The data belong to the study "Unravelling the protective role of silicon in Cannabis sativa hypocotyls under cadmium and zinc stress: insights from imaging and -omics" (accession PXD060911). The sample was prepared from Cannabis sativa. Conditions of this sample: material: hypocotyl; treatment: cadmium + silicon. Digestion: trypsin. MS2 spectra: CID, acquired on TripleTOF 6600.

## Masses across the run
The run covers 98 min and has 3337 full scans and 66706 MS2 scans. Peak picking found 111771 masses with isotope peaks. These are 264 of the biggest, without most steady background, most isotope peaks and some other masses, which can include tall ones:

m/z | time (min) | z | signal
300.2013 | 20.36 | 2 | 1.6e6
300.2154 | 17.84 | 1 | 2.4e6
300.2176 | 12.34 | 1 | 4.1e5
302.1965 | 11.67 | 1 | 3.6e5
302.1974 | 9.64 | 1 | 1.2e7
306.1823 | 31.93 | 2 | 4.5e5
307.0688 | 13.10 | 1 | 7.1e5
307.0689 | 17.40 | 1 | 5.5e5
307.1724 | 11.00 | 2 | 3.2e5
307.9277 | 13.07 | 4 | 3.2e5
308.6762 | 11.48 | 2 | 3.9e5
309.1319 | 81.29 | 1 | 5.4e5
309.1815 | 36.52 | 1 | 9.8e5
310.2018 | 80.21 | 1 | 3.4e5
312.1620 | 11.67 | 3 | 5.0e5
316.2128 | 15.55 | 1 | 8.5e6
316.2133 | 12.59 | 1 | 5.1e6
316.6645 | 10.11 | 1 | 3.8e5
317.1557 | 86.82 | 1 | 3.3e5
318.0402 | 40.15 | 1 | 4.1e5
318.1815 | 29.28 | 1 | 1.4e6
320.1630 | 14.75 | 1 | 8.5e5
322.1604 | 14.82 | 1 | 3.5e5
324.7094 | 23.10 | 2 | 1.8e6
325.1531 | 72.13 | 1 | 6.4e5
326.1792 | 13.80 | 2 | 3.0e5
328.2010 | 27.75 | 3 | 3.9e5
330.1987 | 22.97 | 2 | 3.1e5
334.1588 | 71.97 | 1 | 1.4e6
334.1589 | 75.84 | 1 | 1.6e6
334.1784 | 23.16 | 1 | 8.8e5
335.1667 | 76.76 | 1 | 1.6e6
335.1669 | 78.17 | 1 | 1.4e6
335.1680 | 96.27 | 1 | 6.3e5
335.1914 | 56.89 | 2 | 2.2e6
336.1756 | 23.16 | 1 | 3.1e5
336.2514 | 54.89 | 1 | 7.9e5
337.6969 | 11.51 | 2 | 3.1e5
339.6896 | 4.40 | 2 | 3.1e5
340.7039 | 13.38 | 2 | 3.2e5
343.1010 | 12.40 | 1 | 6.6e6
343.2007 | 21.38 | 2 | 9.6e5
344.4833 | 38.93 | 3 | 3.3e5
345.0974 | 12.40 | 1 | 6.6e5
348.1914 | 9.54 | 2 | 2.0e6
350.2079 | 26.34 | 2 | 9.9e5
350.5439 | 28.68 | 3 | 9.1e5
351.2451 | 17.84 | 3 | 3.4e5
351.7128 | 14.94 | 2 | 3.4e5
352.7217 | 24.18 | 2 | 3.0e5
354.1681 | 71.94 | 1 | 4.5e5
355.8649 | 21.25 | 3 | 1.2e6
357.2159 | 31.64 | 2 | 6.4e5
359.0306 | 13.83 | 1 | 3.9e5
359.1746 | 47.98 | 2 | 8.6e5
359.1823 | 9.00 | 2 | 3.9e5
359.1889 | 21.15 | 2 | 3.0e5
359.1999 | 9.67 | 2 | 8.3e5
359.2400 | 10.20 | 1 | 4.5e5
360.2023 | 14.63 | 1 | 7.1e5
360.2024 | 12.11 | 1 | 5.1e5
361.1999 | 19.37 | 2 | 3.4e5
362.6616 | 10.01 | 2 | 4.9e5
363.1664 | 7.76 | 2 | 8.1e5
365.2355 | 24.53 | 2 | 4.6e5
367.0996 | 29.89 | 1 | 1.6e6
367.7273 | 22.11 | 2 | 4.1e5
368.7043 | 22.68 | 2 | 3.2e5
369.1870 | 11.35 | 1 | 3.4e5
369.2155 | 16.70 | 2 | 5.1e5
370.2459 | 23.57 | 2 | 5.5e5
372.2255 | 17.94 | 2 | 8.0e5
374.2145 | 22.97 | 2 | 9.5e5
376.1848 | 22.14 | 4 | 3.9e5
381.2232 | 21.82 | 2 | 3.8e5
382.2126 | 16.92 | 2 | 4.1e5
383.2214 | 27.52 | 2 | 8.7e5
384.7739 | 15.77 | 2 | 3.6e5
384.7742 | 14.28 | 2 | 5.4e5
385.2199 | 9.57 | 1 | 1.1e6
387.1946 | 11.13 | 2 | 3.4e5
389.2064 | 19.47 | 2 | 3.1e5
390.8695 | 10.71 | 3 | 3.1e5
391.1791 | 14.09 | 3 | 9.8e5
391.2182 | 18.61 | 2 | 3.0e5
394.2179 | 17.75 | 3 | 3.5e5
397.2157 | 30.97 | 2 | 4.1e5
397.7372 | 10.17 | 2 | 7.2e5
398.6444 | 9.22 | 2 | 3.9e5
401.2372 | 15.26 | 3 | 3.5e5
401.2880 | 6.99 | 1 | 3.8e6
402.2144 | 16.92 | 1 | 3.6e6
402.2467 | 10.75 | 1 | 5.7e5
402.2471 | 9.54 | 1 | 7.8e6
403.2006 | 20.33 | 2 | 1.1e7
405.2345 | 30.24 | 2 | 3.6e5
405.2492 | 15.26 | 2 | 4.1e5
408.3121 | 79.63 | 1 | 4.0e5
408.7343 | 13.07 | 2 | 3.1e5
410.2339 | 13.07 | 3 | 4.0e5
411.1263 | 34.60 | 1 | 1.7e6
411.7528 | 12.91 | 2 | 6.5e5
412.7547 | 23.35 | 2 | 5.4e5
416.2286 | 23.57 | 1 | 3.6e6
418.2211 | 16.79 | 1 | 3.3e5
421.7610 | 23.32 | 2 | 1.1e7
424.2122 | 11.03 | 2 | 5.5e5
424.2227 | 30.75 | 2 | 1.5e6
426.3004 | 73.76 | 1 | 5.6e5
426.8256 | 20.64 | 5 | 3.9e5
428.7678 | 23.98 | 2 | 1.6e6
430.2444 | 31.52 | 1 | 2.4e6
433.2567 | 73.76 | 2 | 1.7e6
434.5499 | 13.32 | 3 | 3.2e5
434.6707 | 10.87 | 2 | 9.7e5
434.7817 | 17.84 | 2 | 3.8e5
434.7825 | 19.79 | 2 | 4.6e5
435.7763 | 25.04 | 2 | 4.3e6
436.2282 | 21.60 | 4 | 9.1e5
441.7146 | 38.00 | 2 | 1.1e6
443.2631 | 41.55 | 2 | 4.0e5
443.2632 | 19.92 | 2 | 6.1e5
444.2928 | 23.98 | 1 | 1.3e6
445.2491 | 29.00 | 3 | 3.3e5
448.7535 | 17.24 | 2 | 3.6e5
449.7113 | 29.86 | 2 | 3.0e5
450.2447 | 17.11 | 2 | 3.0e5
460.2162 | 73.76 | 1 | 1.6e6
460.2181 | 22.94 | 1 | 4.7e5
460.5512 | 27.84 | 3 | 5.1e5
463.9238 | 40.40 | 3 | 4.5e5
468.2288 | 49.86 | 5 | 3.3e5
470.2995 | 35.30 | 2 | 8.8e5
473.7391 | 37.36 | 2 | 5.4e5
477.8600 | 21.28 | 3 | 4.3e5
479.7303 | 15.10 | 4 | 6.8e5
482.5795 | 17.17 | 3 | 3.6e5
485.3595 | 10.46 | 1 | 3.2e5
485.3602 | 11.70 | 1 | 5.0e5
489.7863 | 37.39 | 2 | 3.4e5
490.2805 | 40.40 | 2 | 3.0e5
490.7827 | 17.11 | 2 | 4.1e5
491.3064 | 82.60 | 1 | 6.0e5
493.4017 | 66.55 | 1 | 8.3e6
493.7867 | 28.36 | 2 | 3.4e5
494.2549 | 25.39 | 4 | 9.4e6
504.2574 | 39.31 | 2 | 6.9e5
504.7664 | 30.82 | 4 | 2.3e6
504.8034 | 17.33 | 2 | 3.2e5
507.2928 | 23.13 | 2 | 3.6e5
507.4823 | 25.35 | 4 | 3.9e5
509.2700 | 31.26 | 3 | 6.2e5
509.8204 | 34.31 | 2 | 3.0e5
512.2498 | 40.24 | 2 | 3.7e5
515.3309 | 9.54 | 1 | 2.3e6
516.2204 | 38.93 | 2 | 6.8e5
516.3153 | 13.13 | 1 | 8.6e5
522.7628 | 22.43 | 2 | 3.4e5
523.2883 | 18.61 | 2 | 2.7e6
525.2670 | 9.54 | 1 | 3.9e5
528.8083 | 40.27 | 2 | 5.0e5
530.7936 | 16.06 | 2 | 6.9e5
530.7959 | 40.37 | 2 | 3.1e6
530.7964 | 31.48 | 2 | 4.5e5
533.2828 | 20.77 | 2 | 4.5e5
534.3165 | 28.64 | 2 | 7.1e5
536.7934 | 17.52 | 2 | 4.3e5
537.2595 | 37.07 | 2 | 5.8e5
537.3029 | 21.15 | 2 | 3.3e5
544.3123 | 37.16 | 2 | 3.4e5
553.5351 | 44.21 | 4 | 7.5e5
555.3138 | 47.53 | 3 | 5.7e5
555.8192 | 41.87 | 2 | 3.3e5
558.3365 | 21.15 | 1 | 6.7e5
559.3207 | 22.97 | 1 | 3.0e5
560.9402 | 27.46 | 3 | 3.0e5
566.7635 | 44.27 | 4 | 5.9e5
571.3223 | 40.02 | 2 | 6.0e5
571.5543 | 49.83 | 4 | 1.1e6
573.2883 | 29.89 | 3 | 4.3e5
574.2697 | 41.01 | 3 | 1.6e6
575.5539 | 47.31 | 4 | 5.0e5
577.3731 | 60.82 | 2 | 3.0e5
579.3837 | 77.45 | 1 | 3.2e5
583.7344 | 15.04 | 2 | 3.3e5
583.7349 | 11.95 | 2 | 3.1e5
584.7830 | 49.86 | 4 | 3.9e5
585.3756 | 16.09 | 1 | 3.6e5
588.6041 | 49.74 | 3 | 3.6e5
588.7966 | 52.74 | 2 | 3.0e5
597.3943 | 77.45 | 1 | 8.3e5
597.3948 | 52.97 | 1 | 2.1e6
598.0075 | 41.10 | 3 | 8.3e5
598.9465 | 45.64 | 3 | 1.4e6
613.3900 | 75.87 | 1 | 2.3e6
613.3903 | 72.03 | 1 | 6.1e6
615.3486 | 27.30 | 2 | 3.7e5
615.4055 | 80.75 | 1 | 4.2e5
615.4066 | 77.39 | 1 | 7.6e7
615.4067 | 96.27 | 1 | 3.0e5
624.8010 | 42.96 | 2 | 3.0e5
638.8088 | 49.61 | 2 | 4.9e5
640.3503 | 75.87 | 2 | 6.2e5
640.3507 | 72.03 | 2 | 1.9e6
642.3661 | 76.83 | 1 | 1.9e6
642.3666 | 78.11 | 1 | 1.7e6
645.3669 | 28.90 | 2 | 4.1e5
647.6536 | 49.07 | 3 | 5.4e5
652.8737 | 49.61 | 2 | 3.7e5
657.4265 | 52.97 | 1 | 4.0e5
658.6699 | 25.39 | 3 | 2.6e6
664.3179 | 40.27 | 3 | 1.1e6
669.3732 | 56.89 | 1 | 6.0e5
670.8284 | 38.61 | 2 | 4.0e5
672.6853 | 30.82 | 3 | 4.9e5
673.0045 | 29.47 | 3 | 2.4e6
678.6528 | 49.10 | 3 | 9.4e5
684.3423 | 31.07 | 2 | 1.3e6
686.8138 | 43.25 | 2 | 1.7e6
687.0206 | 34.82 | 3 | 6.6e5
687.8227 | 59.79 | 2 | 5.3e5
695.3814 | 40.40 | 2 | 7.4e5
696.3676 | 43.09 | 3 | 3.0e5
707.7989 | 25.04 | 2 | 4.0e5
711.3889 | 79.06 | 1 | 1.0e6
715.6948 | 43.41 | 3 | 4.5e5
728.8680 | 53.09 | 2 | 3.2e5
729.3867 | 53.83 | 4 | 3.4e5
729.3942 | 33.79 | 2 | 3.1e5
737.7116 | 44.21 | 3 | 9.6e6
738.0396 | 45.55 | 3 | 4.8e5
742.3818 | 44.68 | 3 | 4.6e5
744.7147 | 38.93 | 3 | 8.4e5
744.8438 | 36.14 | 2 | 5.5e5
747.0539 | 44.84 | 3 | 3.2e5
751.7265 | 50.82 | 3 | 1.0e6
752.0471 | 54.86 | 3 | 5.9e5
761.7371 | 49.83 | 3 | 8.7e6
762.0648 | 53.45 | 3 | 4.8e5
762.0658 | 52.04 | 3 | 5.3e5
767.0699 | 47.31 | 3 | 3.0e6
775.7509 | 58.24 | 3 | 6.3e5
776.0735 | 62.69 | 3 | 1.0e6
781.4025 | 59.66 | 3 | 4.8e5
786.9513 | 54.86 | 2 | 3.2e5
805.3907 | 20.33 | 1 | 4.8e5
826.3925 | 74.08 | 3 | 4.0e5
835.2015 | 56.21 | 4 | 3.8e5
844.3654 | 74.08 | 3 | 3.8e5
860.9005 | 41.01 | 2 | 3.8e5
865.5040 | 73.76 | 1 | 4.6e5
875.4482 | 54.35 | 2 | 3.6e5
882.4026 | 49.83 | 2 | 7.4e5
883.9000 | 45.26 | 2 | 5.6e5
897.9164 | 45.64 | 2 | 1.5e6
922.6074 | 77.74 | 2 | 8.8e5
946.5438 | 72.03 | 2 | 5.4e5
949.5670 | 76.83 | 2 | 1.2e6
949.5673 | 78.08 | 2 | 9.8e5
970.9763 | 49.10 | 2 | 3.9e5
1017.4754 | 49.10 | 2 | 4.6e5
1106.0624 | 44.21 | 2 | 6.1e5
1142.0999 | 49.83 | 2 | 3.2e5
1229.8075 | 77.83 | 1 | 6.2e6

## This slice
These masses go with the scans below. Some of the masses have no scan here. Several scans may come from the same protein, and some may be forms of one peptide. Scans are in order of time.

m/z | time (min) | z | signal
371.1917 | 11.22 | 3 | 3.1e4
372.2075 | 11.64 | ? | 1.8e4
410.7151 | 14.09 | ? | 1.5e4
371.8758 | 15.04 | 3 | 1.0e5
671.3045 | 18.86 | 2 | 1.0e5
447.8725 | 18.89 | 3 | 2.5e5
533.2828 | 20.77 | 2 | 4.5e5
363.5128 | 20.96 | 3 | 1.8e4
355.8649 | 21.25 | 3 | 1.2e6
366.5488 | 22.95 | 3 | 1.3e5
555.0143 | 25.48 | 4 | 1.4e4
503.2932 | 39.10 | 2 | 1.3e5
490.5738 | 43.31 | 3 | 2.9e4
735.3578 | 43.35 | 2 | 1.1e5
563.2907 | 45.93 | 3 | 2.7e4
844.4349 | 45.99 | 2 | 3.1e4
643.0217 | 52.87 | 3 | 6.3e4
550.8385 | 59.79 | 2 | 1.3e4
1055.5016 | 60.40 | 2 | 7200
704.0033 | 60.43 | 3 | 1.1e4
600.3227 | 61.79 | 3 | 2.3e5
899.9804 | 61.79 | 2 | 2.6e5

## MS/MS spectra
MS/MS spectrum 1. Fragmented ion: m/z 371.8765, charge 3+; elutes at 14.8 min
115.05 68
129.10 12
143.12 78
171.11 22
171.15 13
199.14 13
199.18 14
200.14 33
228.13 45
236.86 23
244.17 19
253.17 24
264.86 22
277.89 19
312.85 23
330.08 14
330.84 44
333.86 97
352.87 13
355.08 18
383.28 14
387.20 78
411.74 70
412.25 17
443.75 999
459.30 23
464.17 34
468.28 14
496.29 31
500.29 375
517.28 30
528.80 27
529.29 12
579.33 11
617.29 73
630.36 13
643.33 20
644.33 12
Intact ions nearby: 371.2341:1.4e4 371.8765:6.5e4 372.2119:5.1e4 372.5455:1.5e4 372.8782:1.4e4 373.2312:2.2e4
Fragment assignments: 244.17 y2, 617.29 y5, 387.20 y6++, 443.75 y7++, 500.29 y8++, 528.80 y9++, 352.87 y9+++, 115.05 b2, 228.13 b3, 200.14 a3, 143.12 int GI-CO, 171.11 int GI, 383.28 int ILR, 496.29 int LRPE
Peptide call: GGILRPEM[Oxidation]PK
Match probability: 99%
Close rivals: n/a

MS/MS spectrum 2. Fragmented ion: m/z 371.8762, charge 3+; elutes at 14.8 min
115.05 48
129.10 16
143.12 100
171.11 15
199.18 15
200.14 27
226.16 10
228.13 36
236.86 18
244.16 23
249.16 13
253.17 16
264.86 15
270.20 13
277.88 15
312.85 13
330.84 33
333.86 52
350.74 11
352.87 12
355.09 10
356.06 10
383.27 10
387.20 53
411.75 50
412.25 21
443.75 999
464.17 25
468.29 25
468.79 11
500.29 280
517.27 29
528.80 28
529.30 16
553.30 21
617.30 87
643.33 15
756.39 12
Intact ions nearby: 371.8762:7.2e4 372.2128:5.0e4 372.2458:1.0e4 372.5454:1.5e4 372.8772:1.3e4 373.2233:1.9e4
Same precursor as scan 1 and at about the same time. The peaks in common include scan 1's b3, y2, y5, y6++, y7++, y8++, y9++ and y9+++.
Fragment assignments: 244.16 y2, 617.30 y5, 387.20 y6++, 443.75 y7++, 500.29 y8++, 333.86 y8+++, 528.80 y9++, 352.87 y9+++, 115.05 b2, 228.13 b3, 249.16 b5++, 129.10 y1-H2O, 226.16 y2-H2O, 553.30 y5-CH4SO, 411.75 y7-CH4SO++, 468.29 y8-CH4SO++, 200.14 a3, 143.12 int GI-CO, 171.11 int GI
Peptide call: GGILRPEM[Oxidation]PK
Match probability: 99%
Close rivals: n/a

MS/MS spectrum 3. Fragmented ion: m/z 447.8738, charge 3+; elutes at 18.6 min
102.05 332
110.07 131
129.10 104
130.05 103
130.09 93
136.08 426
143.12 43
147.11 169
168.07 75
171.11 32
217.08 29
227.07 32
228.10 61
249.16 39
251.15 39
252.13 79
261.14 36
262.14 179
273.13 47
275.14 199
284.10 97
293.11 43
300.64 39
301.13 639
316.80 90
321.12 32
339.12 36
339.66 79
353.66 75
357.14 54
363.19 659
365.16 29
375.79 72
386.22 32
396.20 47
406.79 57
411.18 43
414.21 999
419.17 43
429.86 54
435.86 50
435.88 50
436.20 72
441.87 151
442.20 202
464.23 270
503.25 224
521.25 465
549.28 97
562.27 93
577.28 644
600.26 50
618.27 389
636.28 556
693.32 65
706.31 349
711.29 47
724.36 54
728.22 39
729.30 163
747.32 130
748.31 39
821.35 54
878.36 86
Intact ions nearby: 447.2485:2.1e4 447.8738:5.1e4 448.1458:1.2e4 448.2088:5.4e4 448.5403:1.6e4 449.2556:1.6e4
Fragment assignments: 147.11 y1, 262.14 y2, 363.19 y3, 464.23 y4, 521.25 y5, 261.14 y5++, 636.28 y6, 301.13 b2, 414.21 b3, 577.28 b4, 706.31 b5, 353.66 b5++, 821.35 b6, 411.18 b6++, 878.36 b7, 129.10 y1-H2O, 130.09 y1-NH3, 503.25 y5-H2O, 252.13 y5-H2O++, 618.27 y6-H2O, 747.32 y7-H2O, 748.31 y7-NH3, 396.20 b3-H2O, 386.22 a3, 549.28 a4, 441.87 precursor-H2O+++, 442.20 precursor-NH3+++, 293.11 int YE, 102.05 immonium E, 110.07 immonium H, 136.08 immonium Y
Peptide call: YHLYEDGTTDK
Match probability: 99%
Close rivals: n/a

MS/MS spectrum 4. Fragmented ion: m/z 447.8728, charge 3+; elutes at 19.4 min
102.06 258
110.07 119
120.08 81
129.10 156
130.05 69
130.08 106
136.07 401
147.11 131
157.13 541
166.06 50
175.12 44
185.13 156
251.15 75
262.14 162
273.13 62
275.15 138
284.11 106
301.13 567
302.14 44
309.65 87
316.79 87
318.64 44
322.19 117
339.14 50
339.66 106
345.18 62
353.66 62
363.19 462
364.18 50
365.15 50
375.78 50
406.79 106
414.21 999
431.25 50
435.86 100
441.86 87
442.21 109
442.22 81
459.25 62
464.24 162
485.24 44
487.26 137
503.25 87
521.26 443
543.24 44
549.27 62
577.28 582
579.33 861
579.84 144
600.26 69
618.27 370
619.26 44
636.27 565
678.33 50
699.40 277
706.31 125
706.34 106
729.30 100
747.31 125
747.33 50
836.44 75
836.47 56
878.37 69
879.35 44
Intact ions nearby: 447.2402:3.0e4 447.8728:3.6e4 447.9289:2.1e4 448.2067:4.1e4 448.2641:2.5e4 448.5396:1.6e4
The same precursor as scan 3. The peaks in common include that scan's b5++, b7, y1, y2, y3, y4, y5 and y6.
Fragment assignments: 147.11 y1, 262.14 y2, 363.19 y3, 464.24 y4, 521.26 y5, 636.27 y6, 318.64 y6++, 301.13 b2, 414.21 b3, 577.28 b4, 706.31 b5, 353.66 b5++, 878.37 b7, 129.10 y1-H2O, 130.08 y1-NH3, 345.18 y3-H2O, 503.25 y5-H2O, 618.27 y6-H2O, 619.26 y6-NH3, 309.65 y6-H2O++, 747.31 y7-H2O, 273.13 a2, 441.86 precursor-H2O+++, 251.15 int HL, 102.06 immonium E, 110.07 immonium H, 136.07 immonium Y
Peptide call: YHLYEDGTTDK
Match probability: 99%
Close rivals: n/a

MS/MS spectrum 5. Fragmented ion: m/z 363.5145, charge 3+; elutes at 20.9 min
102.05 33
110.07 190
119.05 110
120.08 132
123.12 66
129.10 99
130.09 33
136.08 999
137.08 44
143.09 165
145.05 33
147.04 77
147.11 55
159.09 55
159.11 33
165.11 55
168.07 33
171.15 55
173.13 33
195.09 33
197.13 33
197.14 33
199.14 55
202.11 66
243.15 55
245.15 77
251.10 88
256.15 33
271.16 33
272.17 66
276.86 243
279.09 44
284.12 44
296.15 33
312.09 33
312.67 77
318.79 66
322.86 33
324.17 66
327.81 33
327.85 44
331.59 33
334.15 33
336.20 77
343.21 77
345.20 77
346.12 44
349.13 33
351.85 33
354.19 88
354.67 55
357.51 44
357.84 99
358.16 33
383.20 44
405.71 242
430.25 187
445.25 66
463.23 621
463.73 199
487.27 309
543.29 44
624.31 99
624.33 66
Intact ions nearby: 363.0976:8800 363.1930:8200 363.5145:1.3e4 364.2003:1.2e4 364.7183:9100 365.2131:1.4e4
Fragment assignments: 147.11 y1, 430.25 y3, 487.27 y4, 624.33 y5, 312.67 y5++, 405.71 y7++, 463.23 y8++, 279.09 b2, 129.10 y1-H2O, 251.10 a2, 357.51 precursor-H2O+++, 110.07 immonium H, 136.08 immonium Y
Peptide call: YDSVHGPWK
Match probability: 95%
Close rivals: n/a

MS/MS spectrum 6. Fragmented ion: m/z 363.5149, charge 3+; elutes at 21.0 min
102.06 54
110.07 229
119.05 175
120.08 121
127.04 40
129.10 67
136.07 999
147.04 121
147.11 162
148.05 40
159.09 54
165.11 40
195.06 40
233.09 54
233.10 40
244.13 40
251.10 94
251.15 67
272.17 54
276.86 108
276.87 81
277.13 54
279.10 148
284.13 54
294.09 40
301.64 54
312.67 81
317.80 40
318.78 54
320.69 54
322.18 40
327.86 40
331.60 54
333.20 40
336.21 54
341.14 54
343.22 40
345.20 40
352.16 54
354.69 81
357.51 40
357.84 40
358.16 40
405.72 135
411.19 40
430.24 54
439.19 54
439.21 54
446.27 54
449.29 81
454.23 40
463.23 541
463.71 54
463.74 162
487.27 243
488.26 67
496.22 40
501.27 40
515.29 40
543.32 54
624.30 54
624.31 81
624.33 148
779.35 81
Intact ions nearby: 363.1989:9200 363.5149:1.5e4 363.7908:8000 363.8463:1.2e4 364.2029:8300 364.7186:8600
Same precursor as scan 5 and at about the same time. The peaks in common include that scan's b2, y1, y3, y4, y5, y5++, y7++ and y8++.
Fragment assignments: 147.11 y1, 333.20 y2, 430.24 y3, 487.27 y4, 624.33 y5, 312.67 y5++, 405.72 y7++, 463.23 y8++, 279.10 b2, 301.64 b5++, 454.23 y8-H2O++, 251.10 a2, 357.51 precursor-H2O+++, 357.84 precursor-NH3+++, 110.07 immonium H, 136.07 immonium Y, 159.09 immonium W
Peptide call: YDSVHGPWK
Match probability: 99%
Close rivals: n/a

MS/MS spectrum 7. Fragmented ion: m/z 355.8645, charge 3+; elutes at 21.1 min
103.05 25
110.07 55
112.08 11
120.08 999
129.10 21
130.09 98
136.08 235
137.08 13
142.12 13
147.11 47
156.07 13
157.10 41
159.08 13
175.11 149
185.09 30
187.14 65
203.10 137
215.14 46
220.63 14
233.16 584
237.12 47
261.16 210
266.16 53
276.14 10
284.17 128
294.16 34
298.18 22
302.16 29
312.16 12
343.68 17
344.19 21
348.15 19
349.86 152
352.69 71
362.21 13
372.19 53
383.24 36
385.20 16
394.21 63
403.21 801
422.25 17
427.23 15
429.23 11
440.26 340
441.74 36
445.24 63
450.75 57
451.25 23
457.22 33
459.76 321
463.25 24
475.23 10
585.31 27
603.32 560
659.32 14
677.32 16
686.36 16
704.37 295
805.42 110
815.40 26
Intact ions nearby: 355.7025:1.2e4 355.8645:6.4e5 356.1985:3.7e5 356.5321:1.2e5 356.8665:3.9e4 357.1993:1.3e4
Fragment assignments: 147.11 y1, 284.17 y2, 383.24 y3, 440.26 y4, 220.63 y4++, 603.32 y5, 302.16 y5++, 704.37 y6, 352.69 y6++, 805.42 y7, 403.21 y7++, 459.76 y8++, 261.16 b2, 362.21 b3, 463.25 b4, 129.10 y1-H2O, 130.09 y1-NH3, 266.16 y2-H2O, 422.25 y4-H2O, 686.36 y6-H2O, 343.68 y6-H2O++, 394.21 y7-H2O++, 450.75 y8-H2O++, 451.25 y8-NH3++, 445.24 b4-H2O, 233.16 a2, 349.86 precursor-H2O+++, 157.10 int GV, 175.11 int TT-CO, 185.09 int TT-H2O, 187.14 int LT-CO, 203.10 int TT, 215.14 int LT, 294.16 int GVH, 457.22 int YGVH, 110.07 immonium H, 120.08 immonium F, 136.08 immonium Y, 137.08 immonium Y 13C
Peptide call: FLTTYGVHK
Match probability: 99%
Close rivals: n/a

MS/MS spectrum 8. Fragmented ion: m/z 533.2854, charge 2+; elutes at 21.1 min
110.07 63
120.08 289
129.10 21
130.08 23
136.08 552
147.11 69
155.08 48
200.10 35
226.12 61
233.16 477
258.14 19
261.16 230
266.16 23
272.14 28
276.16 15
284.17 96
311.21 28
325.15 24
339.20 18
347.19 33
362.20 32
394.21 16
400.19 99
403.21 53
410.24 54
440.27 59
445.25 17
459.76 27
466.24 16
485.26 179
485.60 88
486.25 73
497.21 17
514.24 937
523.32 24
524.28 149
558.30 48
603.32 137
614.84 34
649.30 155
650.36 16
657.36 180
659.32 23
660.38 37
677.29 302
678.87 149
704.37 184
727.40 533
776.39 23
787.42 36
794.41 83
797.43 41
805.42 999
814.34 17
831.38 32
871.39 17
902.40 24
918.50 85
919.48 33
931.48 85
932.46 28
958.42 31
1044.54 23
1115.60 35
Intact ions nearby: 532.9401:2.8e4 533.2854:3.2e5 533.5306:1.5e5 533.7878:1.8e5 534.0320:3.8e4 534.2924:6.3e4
The same neutral mass as scan 7, at another charge and at about the same time. The peaks in common include scan 7's y1, y2, y4, y5, y6, y7, y7++ and y8++.
Fragment assignments: 147.11 y1, 284.17 y2, 440.27 y4, 603.32 y5, 704.37 y6, 805.42 y7, 403.21 y7++, 918.50 y8, 459.76 y8++, 261.16 b2, 362.20 b3, 919.48 b8, 129.10 y1-H2O, 130.08 y1-NH3, 266.16 y2-H2O, 787.42 y7-H2O, 394.21 y7-H2O++, 445.25 b4-H2O, 233.16 a2, 524.28 precursor-H2O++, 110.07 immonium H, 120.08 immonium F, 136.08 immonium Y
Peptide call: FLTTYGVHK
Match probability: 90%
Close rivals: n/a

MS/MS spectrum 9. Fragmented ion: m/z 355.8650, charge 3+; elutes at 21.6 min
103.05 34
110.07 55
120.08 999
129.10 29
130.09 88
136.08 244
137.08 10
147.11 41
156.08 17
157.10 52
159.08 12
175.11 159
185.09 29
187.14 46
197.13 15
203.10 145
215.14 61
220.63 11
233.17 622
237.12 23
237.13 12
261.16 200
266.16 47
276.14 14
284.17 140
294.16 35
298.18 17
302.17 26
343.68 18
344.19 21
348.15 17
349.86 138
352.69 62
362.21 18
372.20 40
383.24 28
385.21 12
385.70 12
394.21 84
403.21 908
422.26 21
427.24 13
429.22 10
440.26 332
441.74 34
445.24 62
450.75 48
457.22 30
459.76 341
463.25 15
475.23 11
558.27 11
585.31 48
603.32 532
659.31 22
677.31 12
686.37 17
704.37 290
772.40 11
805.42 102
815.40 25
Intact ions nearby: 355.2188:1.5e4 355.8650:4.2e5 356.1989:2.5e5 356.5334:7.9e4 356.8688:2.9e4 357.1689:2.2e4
The same precursor as scan 7. Shared peaks include that scan's y4++, y5, y5++, y6, y6++, y7, y7++ and y8++.
Fragment assignments: 147.11 y1, 284.17 y2, 383.24 y3, 440.26 y4, 220.63 y4++, 603.32 y5, 302.17 y5++, 704.37 y6, 352.69 y6++, 805.42 y7, 403.21 y7++, 459.76 y8++, 261.16 b2, 362.21 b3, 463.25 b4, 129.10 y1-H2O, 130.09 y1-NH3, 266.16 y2-H2O, 686.37 y6-H2O, 343.68 y6-H2O++, 394.21 y7-H2O++, 450.75 y8-H2O++, 344.19 b3-H2O, 445.24 b4-H2O, 233.17 a2, 349.86 precursor-H2O+++, 157.10 int GV, 175.11 int TT-CO, 185.09 int TT-H2O, 187.14 int LT-CO, 197.13 int LT-H2O, 203.10 int TT, 215.14 int LT, 237.13 int VH, 294.16 int GVH, 457.22 int YGVH, 110.07 immonium H, 120.08 immonium F, 136.08 immonium Y
Peptide call: FLTTYGVHK
Match probability: 99%
Close rivals: n/a

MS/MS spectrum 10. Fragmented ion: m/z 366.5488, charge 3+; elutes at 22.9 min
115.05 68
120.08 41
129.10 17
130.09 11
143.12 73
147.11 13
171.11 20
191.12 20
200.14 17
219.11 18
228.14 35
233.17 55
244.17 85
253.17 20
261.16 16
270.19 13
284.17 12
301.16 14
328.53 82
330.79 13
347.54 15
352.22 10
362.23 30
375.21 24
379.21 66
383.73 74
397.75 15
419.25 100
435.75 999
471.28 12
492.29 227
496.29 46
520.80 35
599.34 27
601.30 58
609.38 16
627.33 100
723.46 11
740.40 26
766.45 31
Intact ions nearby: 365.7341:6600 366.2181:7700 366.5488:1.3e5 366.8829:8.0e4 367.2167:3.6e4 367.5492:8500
Relative to scan 2, this peptide measures about 15.98 Da lighter. Shared peaks include scan 2's b2, b3 and y2. Shifted by that mass, divided by the ion's charge: that scan's y6++ to 379.21, y7++ to 435.75, y8++ to 492.29, y8+++ to 328.53, y9++ to 520.80.
Fragment assignments: 147.11 y1, 244.17 y2, 375.21 y3, 601.30 y5, 301.16 y5++, 379.21 y6++, 435.75 y7++, 492.29 y8++, 328.53 y8+++, 520.80 y9++, 347.54 y9+++, 115.05 b2, 228.14 b3, 129.10 y1-H2O, 130.09 y1-NH3, 200.14 a3, 143.12 int GI-CO, 171.11 int GI, 270.19 int LR
Peptide call: GGILRPEMPK
Match probability: 90%
Close rivals: n/a

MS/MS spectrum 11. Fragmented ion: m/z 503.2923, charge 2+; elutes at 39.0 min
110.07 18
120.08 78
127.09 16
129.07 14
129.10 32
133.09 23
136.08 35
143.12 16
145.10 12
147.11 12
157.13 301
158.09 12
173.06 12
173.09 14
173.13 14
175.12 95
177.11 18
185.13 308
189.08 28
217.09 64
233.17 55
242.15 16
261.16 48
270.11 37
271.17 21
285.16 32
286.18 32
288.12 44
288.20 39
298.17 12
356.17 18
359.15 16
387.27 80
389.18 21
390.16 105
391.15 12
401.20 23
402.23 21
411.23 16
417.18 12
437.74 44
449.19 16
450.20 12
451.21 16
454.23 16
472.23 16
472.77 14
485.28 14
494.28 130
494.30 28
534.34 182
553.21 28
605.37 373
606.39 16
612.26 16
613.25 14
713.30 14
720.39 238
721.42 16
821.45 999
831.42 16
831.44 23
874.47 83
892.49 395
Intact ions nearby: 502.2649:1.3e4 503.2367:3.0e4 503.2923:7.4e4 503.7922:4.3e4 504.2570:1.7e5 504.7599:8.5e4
Fragment assignments: 175.12 y1, 288.20 y2, 387.27 y3, 534.34 y4, 605.37 y5, 720.39 y6, 821.45 y7, 411.23 y7++, 892.49 y8, 185.13 b2, 286.18 b3, 271.17 y2-NH3, 402.23 y7-H2O++, 874.47 y8-H2O, 437.74 y8-H2O++, 454.23 b5-H2O, 157.13 a2, 494.28 precursor-H2O++, 145.10 int AT-CO, 173.09 int AT, 270.11 int ATD-H2O, 288.12 int ATD, 359.15 int ATDA, 120.08 immonium F
Peptide call: LATDAFVLR
Match probability: 99%
Close rivals: n/a

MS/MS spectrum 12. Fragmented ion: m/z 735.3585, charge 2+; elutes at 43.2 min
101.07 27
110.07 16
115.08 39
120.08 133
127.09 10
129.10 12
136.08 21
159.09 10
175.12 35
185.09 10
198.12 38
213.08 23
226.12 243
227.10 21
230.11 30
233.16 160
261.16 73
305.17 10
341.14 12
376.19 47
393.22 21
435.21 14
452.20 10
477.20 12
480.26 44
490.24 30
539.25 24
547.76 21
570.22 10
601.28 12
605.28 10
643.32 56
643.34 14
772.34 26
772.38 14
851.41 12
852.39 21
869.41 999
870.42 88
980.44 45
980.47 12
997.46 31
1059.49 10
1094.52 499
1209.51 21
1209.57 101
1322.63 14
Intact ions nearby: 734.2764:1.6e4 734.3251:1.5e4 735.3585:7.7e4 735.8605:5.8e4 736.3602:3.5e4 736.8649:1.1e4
Fragment assignments: 175.12 y1, 393.22 y3, 480.26 y4, 643.32 y5, 772.38 y6, 869.41 y7, 435.21 y7++, 997.46 y8, 1094.52 y9, 547.76 y9++, 1209.57 y10, 605.28 y10++, 1322.63 y11, 261.16 b2, 376.19 b3, 851.41 y7-H2O, 852.39 y7-NH3, 980.44 y8-NH3, 490.24 y8-H2O++, 539.25 y9-NH3++, 1059.49 b9-H2O, 233.16 a2, 198.12 int PQ-CO, 213.08 int DP, 226.12 int PQ, 227.10 int PE, 120.08 immonium F, 136.08 immonium Y
Peptide call: FLDPQPEYSAFR
Match probability: 99%
Close rivals: n/a

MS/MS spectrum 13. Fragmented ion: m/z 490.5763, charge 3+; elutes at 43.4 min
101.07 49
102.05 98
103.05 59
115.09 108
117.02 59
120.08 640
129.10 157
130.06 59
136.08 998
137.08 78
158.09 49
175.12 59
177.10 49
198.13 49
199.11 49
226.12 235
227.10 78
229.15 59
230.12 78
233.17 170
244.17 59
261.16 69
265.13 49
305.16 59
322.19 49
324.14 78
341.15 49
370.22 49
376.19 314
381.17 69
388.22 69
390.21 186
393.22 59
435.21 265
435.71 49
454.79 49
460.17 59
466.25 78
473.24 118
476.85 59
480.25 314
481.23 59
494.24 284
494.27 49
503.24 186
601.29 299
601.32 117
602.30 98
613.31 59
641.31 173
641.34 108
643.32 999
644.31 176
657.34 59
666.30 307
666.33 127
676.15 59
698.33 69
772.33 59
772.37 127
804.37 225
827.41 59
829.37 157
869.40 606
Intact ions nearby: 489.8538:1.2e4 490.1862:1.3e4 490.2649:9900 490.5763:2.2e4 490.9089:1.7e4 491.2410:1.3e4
The same neutral mass as scan 12, in a different charge state and at about the same time. Shared peaks include that scan's b3, y1, y3, y4, y5, y6, y7 and y7++.
Fragment assignments: 175.12 y1, 322.19 y2, 393.22 y3, 480.25 y4, 643.32 y5, 772.37 y6, 869.40 y7, 435.21 y7++, 261.16 b2, 376.19 b3, 473.24 b4, 601.29 b5, 158.09 y1-NH3, 305.16 y2-NH3, 233.17 a2, 199.11 int PE-CO, 226.12 int PQ, 227.10 int PE, 101.07 immonium Q, 102.05 immonium E, 120.08 immonium F, 136.08 immonium Y
Peptide call: FLDPQPEYSAFR
Match probability: 99%
Close rivals: n/a

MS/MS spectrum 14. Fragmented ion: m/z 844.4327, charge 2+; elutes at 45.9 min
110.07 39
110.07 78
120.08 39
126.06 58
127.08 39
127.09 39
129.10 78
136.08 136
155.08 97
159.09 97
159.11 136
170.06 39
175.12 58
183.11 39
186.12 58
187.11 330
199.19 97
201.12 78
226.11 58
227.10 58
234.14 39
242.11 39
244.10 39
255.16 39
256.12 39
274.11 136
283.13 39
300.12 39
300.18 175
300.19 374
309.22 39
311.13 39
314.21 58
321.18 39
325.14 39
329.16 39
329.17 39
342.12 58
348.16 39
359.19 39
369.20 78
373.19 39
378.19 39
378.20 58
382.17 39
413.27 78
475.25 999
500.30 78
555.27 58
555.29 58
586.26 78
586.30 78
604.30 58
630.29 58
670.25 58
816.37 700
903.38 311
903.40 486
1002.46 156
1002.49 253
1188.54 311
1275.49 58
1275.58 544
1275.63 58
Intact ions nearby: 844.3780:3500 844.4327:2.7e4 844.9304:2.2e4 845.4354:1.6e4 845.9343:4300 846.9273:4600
Fragment assignments: 234.14 y2, 321.18 y3, 378.20 y4, 475.25 y5, 604.30 y6, 816.37 y8, 903.40 y9, 1002.49 y10, 1188.54 y11, 1275.58 y12, 187.11 b2, 300.19 b3, 413.27 b4, 129.10 y1-H2O, 586.26 y11-NH3++, 159.11 a2, 159.09 immonium W
Peptide call: SVIISWVSPDEPGSSK
Match probability: 99%
Close rivals: n/a

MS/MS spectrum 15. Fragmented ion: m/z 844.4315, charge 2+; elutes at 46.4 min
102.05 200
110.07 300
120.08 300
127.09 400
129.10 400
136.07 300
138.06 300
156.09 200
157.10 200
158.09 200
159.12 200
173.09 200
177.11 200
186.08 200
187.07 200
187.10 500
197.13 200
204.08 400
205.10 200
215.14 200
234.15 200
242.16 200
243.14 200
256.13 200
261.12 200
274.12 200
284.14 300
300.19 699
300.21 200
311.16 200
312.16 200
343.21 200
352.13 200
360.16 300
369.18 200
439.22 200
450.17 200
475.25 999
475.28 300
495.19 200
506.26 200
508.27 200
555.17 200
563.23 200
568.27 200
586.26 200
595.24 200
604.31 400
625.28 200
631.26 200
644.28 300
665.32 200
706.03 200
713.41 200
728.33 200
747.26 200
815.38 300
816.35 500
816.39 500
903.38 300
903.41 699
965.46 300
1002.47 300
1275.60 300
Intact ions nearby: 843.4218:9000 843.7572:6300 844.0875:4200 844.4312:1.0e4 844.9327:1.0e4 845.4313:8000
The same precursor as scan 14. Shared peaks include scan 14's b2, b3, y2, y5, y8, y9, y10 and y12.
Fragment assignments: 234.15 y2, 475.25 y5, 816.39 y8, 903.41 y9, 1002.47 y10, 1275.60 y12, 187.10 b2, 300.19 b3, 129.10 y1-H2O, 586.26 y11-NH3++, 102.05 immonium E
Peptide call: SVIISWVSPDEPGSSK
Match probability: 99%
Close rivals: n/a

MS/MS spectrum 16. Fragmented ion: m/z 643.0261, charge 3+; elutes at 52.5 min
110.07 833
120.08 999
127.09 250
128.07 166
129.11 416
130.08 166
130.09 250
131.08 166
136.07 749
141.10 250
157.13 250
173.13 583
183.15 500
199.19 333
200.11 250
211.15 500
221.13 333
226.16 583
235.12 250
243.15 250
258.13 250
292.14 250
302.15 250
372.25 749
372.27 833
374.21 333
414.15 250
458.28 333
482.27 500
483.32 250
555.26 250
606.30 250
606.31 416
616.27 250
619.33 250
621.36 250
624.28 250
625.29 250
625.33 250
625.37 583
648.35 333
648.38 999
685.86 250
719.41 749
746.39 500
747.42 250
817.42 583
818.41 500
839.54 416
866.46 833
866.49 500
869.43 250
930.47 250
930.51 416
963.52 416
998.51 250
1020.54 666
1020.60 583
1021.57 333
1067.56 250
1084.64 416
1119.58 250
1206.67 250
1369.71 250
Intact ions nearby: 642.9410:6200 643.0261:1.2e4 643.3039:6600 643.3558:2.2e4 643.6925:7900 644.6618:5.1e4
Fragment assignments: 372.25 y3, 648.38 y5, 719.41 y6, 866.49 y7, 963.52 y8, 482.27 y8++, 1020.54 y9, 1206.67 y11, 1369.71 y12, 302.15 int GPF, 120.08 immonium F, 136.07 immonium Y
Peptide call: LAPLYYSVGPFAFEPKK
Match probability: 60%
Close rivals: n/a

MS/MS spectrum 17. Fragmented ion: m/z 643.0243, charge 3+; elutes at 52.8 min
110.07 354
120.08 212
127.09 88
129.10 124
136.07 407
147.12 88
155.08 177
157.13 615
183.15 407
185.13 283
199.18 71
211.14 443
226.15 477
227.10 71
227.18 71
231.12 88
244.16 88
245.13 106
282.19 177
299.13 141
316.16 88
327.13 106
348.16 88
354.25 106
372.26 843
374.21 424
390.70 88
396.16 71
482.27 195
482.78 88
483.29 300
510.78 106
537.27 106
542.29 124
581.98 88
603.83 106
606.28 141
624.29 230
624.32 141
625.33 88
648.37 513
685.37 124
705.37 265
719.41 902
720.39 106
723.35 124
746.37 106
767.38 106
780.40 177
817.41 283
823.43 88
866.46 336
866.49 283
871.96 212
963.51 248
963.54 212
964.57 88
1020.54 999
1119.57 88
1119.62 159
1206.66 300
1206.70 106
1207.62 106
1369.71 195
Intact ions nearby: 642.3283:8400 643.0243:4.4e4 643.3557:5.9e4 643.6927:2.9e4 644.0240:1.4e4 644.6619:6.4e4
Fragment assignments: 147.12 y1, 372.26 y3, 648.37 y5, 719.41 y6, 866.49 y7, 963.54 y8, 482.27 y8++, 1020.54 y9, 510.78 y9++, 1119.62 y10, 1206.66 y11, 603.83 y11++, 1369.71 y12, 685.37 y12++, 823.43 y14++, 871.96 y15++, 185.13 b2, 282.19 b3, 483.29 y4-H2O, 157.13 a2, 183.15 int PL-CO, 211.14 int PL, 226.15 int PK, 227.10 int EP, 327.13 int YY, 374.21 int PLY, 537.27 int PLYY, 120.08 immonium F, 136.07 immonium Y
Peptide call: LAPLYYSVGPFAFEPKK
Match probability: 99%
Close rivals: n/a

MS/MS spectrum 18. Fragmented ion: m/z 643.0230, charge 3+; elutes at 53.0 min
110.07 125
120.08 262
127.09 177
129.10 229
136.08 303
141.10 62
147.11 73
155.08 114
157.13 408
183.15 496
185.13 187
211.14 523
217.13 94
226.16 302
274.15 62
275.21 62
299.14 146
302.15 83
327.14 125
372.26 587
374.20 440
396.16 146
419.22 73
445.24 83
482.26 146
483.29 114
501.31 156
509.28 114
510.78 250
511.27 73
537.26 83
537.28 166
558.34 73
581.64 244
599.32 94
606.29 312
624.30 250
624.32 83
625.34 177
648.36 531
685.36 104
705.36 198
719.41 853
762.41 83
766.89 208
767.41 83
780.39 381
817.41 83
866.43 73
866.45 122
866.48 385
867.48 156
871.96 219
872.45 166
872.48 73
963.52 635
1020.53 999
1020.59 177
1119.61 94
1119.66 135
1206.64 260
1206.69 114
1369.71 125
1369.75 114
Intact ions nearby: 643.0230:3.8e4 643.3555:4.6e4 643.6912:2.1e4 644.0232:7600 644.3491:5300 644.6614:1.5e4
The same precursor as scan 17 and at about the same time. The peaks in common include scan 17's y8++, y9, y9++, y10, y11, y12, y12++ and y15++.
Fragment assignments: 147.11 y1, 275.21 y2, 372.26 y3, 501.31 y4, 648.36 y5, 719.41 y6, 866.48 y7, 963.52 y8, 482.26 y8++, 1020.53 y9, 510.78 y9++, 1119.61 y10, 1206.64 y11, 1369.71 y12, 685.36 y12++, 766.89 y13++, 871.96 y15++, 581.64 y15+++, 185.13 b2, 129.10 y1-H2O, 483.29 y4-H2O, 157.13 a2, 155.08 int GP, 183.15 int PL-CO, 211.14 int PL, 226.16 int PK, 299.14 int YY-CO, 302.15 int GPF, 327.14 int YY, 374.20 int PLY, 445.24 int APLY, 120.08 immonium F, 136.08 immonium Y
Peptide call: LAPLYYSVGPFAFEPKK
Match probability: 99%
Close rivals: n/a

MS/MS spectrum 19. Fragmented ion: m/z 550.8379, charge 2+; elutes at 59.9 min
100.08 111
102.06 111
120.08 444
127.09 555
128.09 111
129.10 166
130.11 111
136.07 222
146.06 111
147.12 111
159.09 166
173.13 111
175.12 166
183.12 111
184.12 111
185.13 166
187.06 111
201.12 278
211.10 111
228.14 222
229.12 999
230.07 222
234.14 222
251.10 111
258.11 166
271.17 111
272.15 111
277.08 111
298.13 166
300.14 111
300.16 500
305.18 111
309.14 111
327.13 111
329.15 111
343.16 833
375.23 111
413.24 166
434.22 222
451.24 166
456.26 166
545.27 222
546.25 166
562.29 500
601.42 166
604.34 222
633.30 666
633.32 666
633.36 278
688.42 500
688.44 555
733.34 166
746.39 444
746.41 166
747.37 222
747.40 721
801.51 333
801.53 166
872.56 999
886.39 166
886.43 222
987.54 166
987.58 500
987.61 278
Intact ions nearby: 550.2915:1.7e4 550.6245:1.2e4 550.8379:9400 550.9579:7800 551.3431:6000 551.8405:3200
Fragment assignments: 175.12 y1, 375.23 y3, 688.44 y6, 801.53 y7, 872.56 y8, 987.58 y9, 229.12 b2, 300.16 b3, 413.24 b4, 271.17 y2-NH3, 201.12 a2
Peptide call: LDALSILSLR
Match probability: 99%
Close rivals: n/a

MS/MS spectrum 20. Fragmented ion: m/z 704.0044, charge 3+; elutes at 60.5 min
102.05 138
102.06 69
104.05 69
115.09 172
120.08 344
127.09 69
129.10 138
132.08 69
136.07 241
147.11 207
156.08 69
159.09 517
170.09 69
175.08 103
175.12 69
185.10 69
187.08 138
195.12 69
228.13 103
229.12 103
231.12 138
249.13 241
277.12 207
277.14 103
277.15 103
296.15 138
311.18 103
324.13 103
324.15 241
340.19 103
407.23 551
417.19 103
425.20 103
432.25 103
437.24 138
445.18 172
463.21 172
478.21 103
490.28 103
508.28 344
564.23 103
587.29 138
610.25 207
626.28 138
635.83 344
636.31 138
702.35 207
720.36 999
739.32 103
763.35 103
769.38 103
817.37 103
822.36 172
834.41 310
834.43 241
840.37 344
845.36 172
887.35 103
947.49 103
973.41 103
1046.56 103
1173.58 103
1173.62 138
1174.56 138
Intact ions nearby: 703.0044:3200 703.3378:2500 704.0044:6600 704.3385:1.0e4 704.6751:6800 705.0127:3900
Fragment assignments: 147.11 y1, 407.23 y3, 508.28 y4, 720.36 y6, 834.41 y7, 947.49 y8, 1173.58 y10, 587.29 y10++, 635.83 y11++, 277.12 b2, 463.21 b3, 739.32 b5, 840.37 b6, 702.35 y6-H2O, 817.37 y7-NH3, 445.18 b3-H2O, 822.36 b6-H2O, 249.13 a2, 340.19 int PEI, 120.08 immonium F, 136.07 immonium Y, 159.09 immonium W
Peptide call: EFWFETPPEINPDTPYK
Match probability: 99%
Close rivals: n/a

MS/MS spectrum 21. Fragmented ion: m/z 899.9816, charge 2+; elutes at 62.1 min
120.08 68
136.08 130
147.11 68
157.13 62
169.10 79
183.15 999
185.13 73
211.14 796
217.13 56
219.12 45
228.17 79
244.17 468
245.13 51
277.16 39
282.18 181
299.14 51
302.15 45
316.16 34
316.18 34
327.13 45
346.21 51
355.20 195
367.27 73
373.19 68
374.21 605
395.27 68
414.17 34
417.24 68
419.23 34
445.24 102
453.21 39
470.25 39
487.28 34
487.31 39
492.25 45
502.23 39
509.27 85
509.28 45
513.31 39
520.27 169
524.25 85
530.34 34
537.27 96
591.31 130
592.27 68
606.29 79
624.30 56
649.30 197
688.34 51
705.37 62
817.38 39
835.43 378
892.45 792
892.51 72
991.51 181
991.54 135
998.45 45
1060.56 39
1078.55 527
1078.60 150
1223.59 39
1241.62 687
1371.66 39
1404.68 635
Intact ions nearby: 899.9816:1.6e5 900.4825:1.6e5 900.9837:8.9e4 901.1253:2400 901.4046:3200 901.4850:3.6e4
Compared with scan 18, the neutral mass is about 128.10 Da lighter. Recurring here: scan 18's b2 and y1. Shifted by that mass: scan 18's y3 to 244.17 (y2 here), y5 to 520.27 (y4 here), y6 to 591.31 (y5 here), y8 to 835.43 (y7 here), y9 to 892.45 (y8 here).
Fragment assignments: 147.11 y1, 244.17 y2, 520.27 y4, 591.31 y5, 835.43 y7, 892.45 y8, 991.51 y9, 1078.55 y10, 1241.62 y11, 1404.68 y12, 185.13 b2, 282.18 b3, 395.27 b4, 355.20 y3-H2O, 1223.59 y11-H2O, 157.13 a2, 367.27 a4, 183.15 int PL-CO, 211.14 int PL, 245.13 int PF, 277.16 int LY, 299.14 int YY-CO, 302.15 int GPF, 316.16 int PFA, 327.13 int YY, 373.19 int GPFA, 374.21 int PLY, 445.24 int APLY, 537.27 int PLYY, 592.27 int PFAFE, 624.30 int PLYYS, 120.08 immonium F, 136.08 immonium Y
Peptide call: LAPLYYSVGPFAFEPK
Match probability: 99%
Close rivals: n/a

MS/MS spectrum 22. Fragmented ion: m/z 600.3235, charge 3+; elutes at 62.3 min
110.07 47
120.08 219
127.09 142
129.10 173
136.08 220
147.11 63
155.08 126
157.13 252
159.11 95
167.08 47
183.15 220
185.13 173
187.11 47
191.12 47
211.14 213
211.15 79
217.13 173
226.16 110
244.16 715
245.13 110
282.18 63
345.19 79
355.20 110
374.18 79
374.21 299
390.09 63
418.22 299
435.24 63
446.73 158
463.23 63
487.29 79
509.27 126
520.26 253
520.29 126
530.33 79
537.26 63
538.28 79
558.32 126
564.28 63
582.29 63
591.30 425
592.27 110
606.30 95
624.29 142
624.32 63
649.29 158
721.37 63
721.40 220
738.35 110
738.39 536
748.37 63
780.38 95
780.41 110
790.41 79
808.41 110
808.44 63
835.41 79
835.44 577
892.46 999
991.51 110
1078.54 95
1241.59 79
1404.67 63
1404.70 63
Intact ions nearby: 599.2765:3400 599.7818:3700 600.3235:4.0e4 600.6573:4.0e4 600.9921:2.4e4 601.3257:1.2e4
The same neutral mass as scan 21, in a different charge state and at about the same time. Recurring here: that scan's y1, y2, y5, y7, y8, y9, y10 and y12.
Fragment assignments: 147.11 y1, 244.16 y2, 187.11 y3++, 591.30 y5, 738.39 y6, 835.44 y7, 418.22 y7++, 892.46 y8, 446.73 y8++, 991.51 y9, 1078.54 y10, 1404.70 y12, 185.13 b2, 282.18 b3, 558.32 b5, 721.40 b6, 808.44 b7, 129.10 y1-H2O, 226.16 y2-H2O, 355.20 y3-H2O, 721.37 y6-NH3, 790.41 b7-H2O, 157.13 a2, 530.33 a5, 127.09 int GP-CO, 155.08 int GP, 217.13 int PF-CO, 245.13 int PF, 374.21 int PLY, 120.08 immonium F, 136.08 immonium Y
Peptide call: LAPLYYSVGPFAFEPK
Match probability: 99%
Close rivals: n/a

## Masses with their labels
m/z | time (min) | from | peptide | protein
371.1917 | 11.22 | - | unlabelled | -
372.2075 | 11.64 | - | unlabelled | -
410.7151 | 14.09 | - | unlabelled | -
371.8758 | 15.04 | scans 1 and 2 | GGILRPEM[Oxidation]PK | Uncharacterized protein (A0A7J6ECV9)
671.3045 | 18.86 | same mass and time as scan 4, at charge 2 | YHLYEDGTTDK | Uncharacterized protein (A0A7J6ECV9)
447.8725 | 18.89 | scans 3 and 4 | YHLYEDGTTDK | Uncharacterized protein (A0A7J6ECV9)
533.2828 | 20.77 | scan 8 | FLTTYGVHK | Uncharacterized protein (A0A7J6ECV9)
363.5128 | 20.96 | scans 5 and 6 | YDSVHGPWK | a variant or close relative of glyceraldehyde-3-phosphate dehydrogenase (phosphorylating) (A0A803P8F1)
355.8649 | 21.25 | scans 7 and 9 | FLTTYGVHK | Uncharacterized protein (A0A7J6ECV9)
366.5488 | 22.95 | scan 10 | GGILRPEMPK | Uncharacterized protein (A0A7J6ECV9)
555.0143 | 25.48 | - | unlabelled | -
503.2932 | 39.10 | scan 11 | LATDAFVLR | Purple acid phosphatase (A0A7J6G5V2)
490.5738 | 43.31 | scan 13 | FLDPQPEYSAFR | Purple acid phosphatase (A0A7J6G5V2)
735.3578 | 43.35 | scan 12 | FLDPQPEYSAFR | Purple acid phosphatase (A0A7J6G5V2)
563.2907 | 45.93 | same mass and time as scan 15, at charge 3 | SVIISWVSPDEPGSSK | Purple acid phosphatase (A0A7J6G5V2)
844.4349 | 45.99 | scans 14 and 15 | SVIISWVSPDEPGSSK | Purple acid phosphatase (A0A7J6G5V2)
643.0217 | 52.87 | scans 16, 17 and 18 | LAPLYYSVGPFAFEPKK | Uncharacterized protein (A0A7J6ECV9)
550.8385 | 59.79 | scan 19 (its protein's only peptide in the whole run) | LDALSILSLR | Protein kinase domain-containing protein (A0A7J6H342) (rests on one peptide)
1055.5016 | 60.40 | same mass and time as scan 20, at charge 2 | EFWFETPPEINPDTPYK | Purple acid phosphatase (A0A7J6G5V2)
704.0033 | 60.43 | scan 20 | EFWFETPPEINPDTPYK | Purple acid phosphatase (A0A7J6G5V2)
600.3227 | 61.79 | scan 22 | LAPLYYSVGPFAFEPK | Uncharacterized protein (A0A7J6ECV9)
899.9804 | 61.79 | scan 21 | LAPLYYSVGPFAFEPK | Uncharacterized protein (A0A7J6ECV9)

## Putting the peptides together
- Scans 1, 2, 3, 4, 7, 8, 9, 10, 17, 18, 21 and 22: 5 peptides of Uncharacterized protein (G4B88_002818, A0A7J6ECV9). These scans cover residues 228-238, 248-256, 281-290 and 296-312 of its 314 residues. Scan 16 may belong here too.
- Scans 11, 12, 13, 14, 15 and 20: 4 peptides of Purple acid phosphatase (G4B88_025827, A0A7J6G5V2). These scans cover residues 76-91, 148-164, 406-417 and 447-455 of its 921 residues.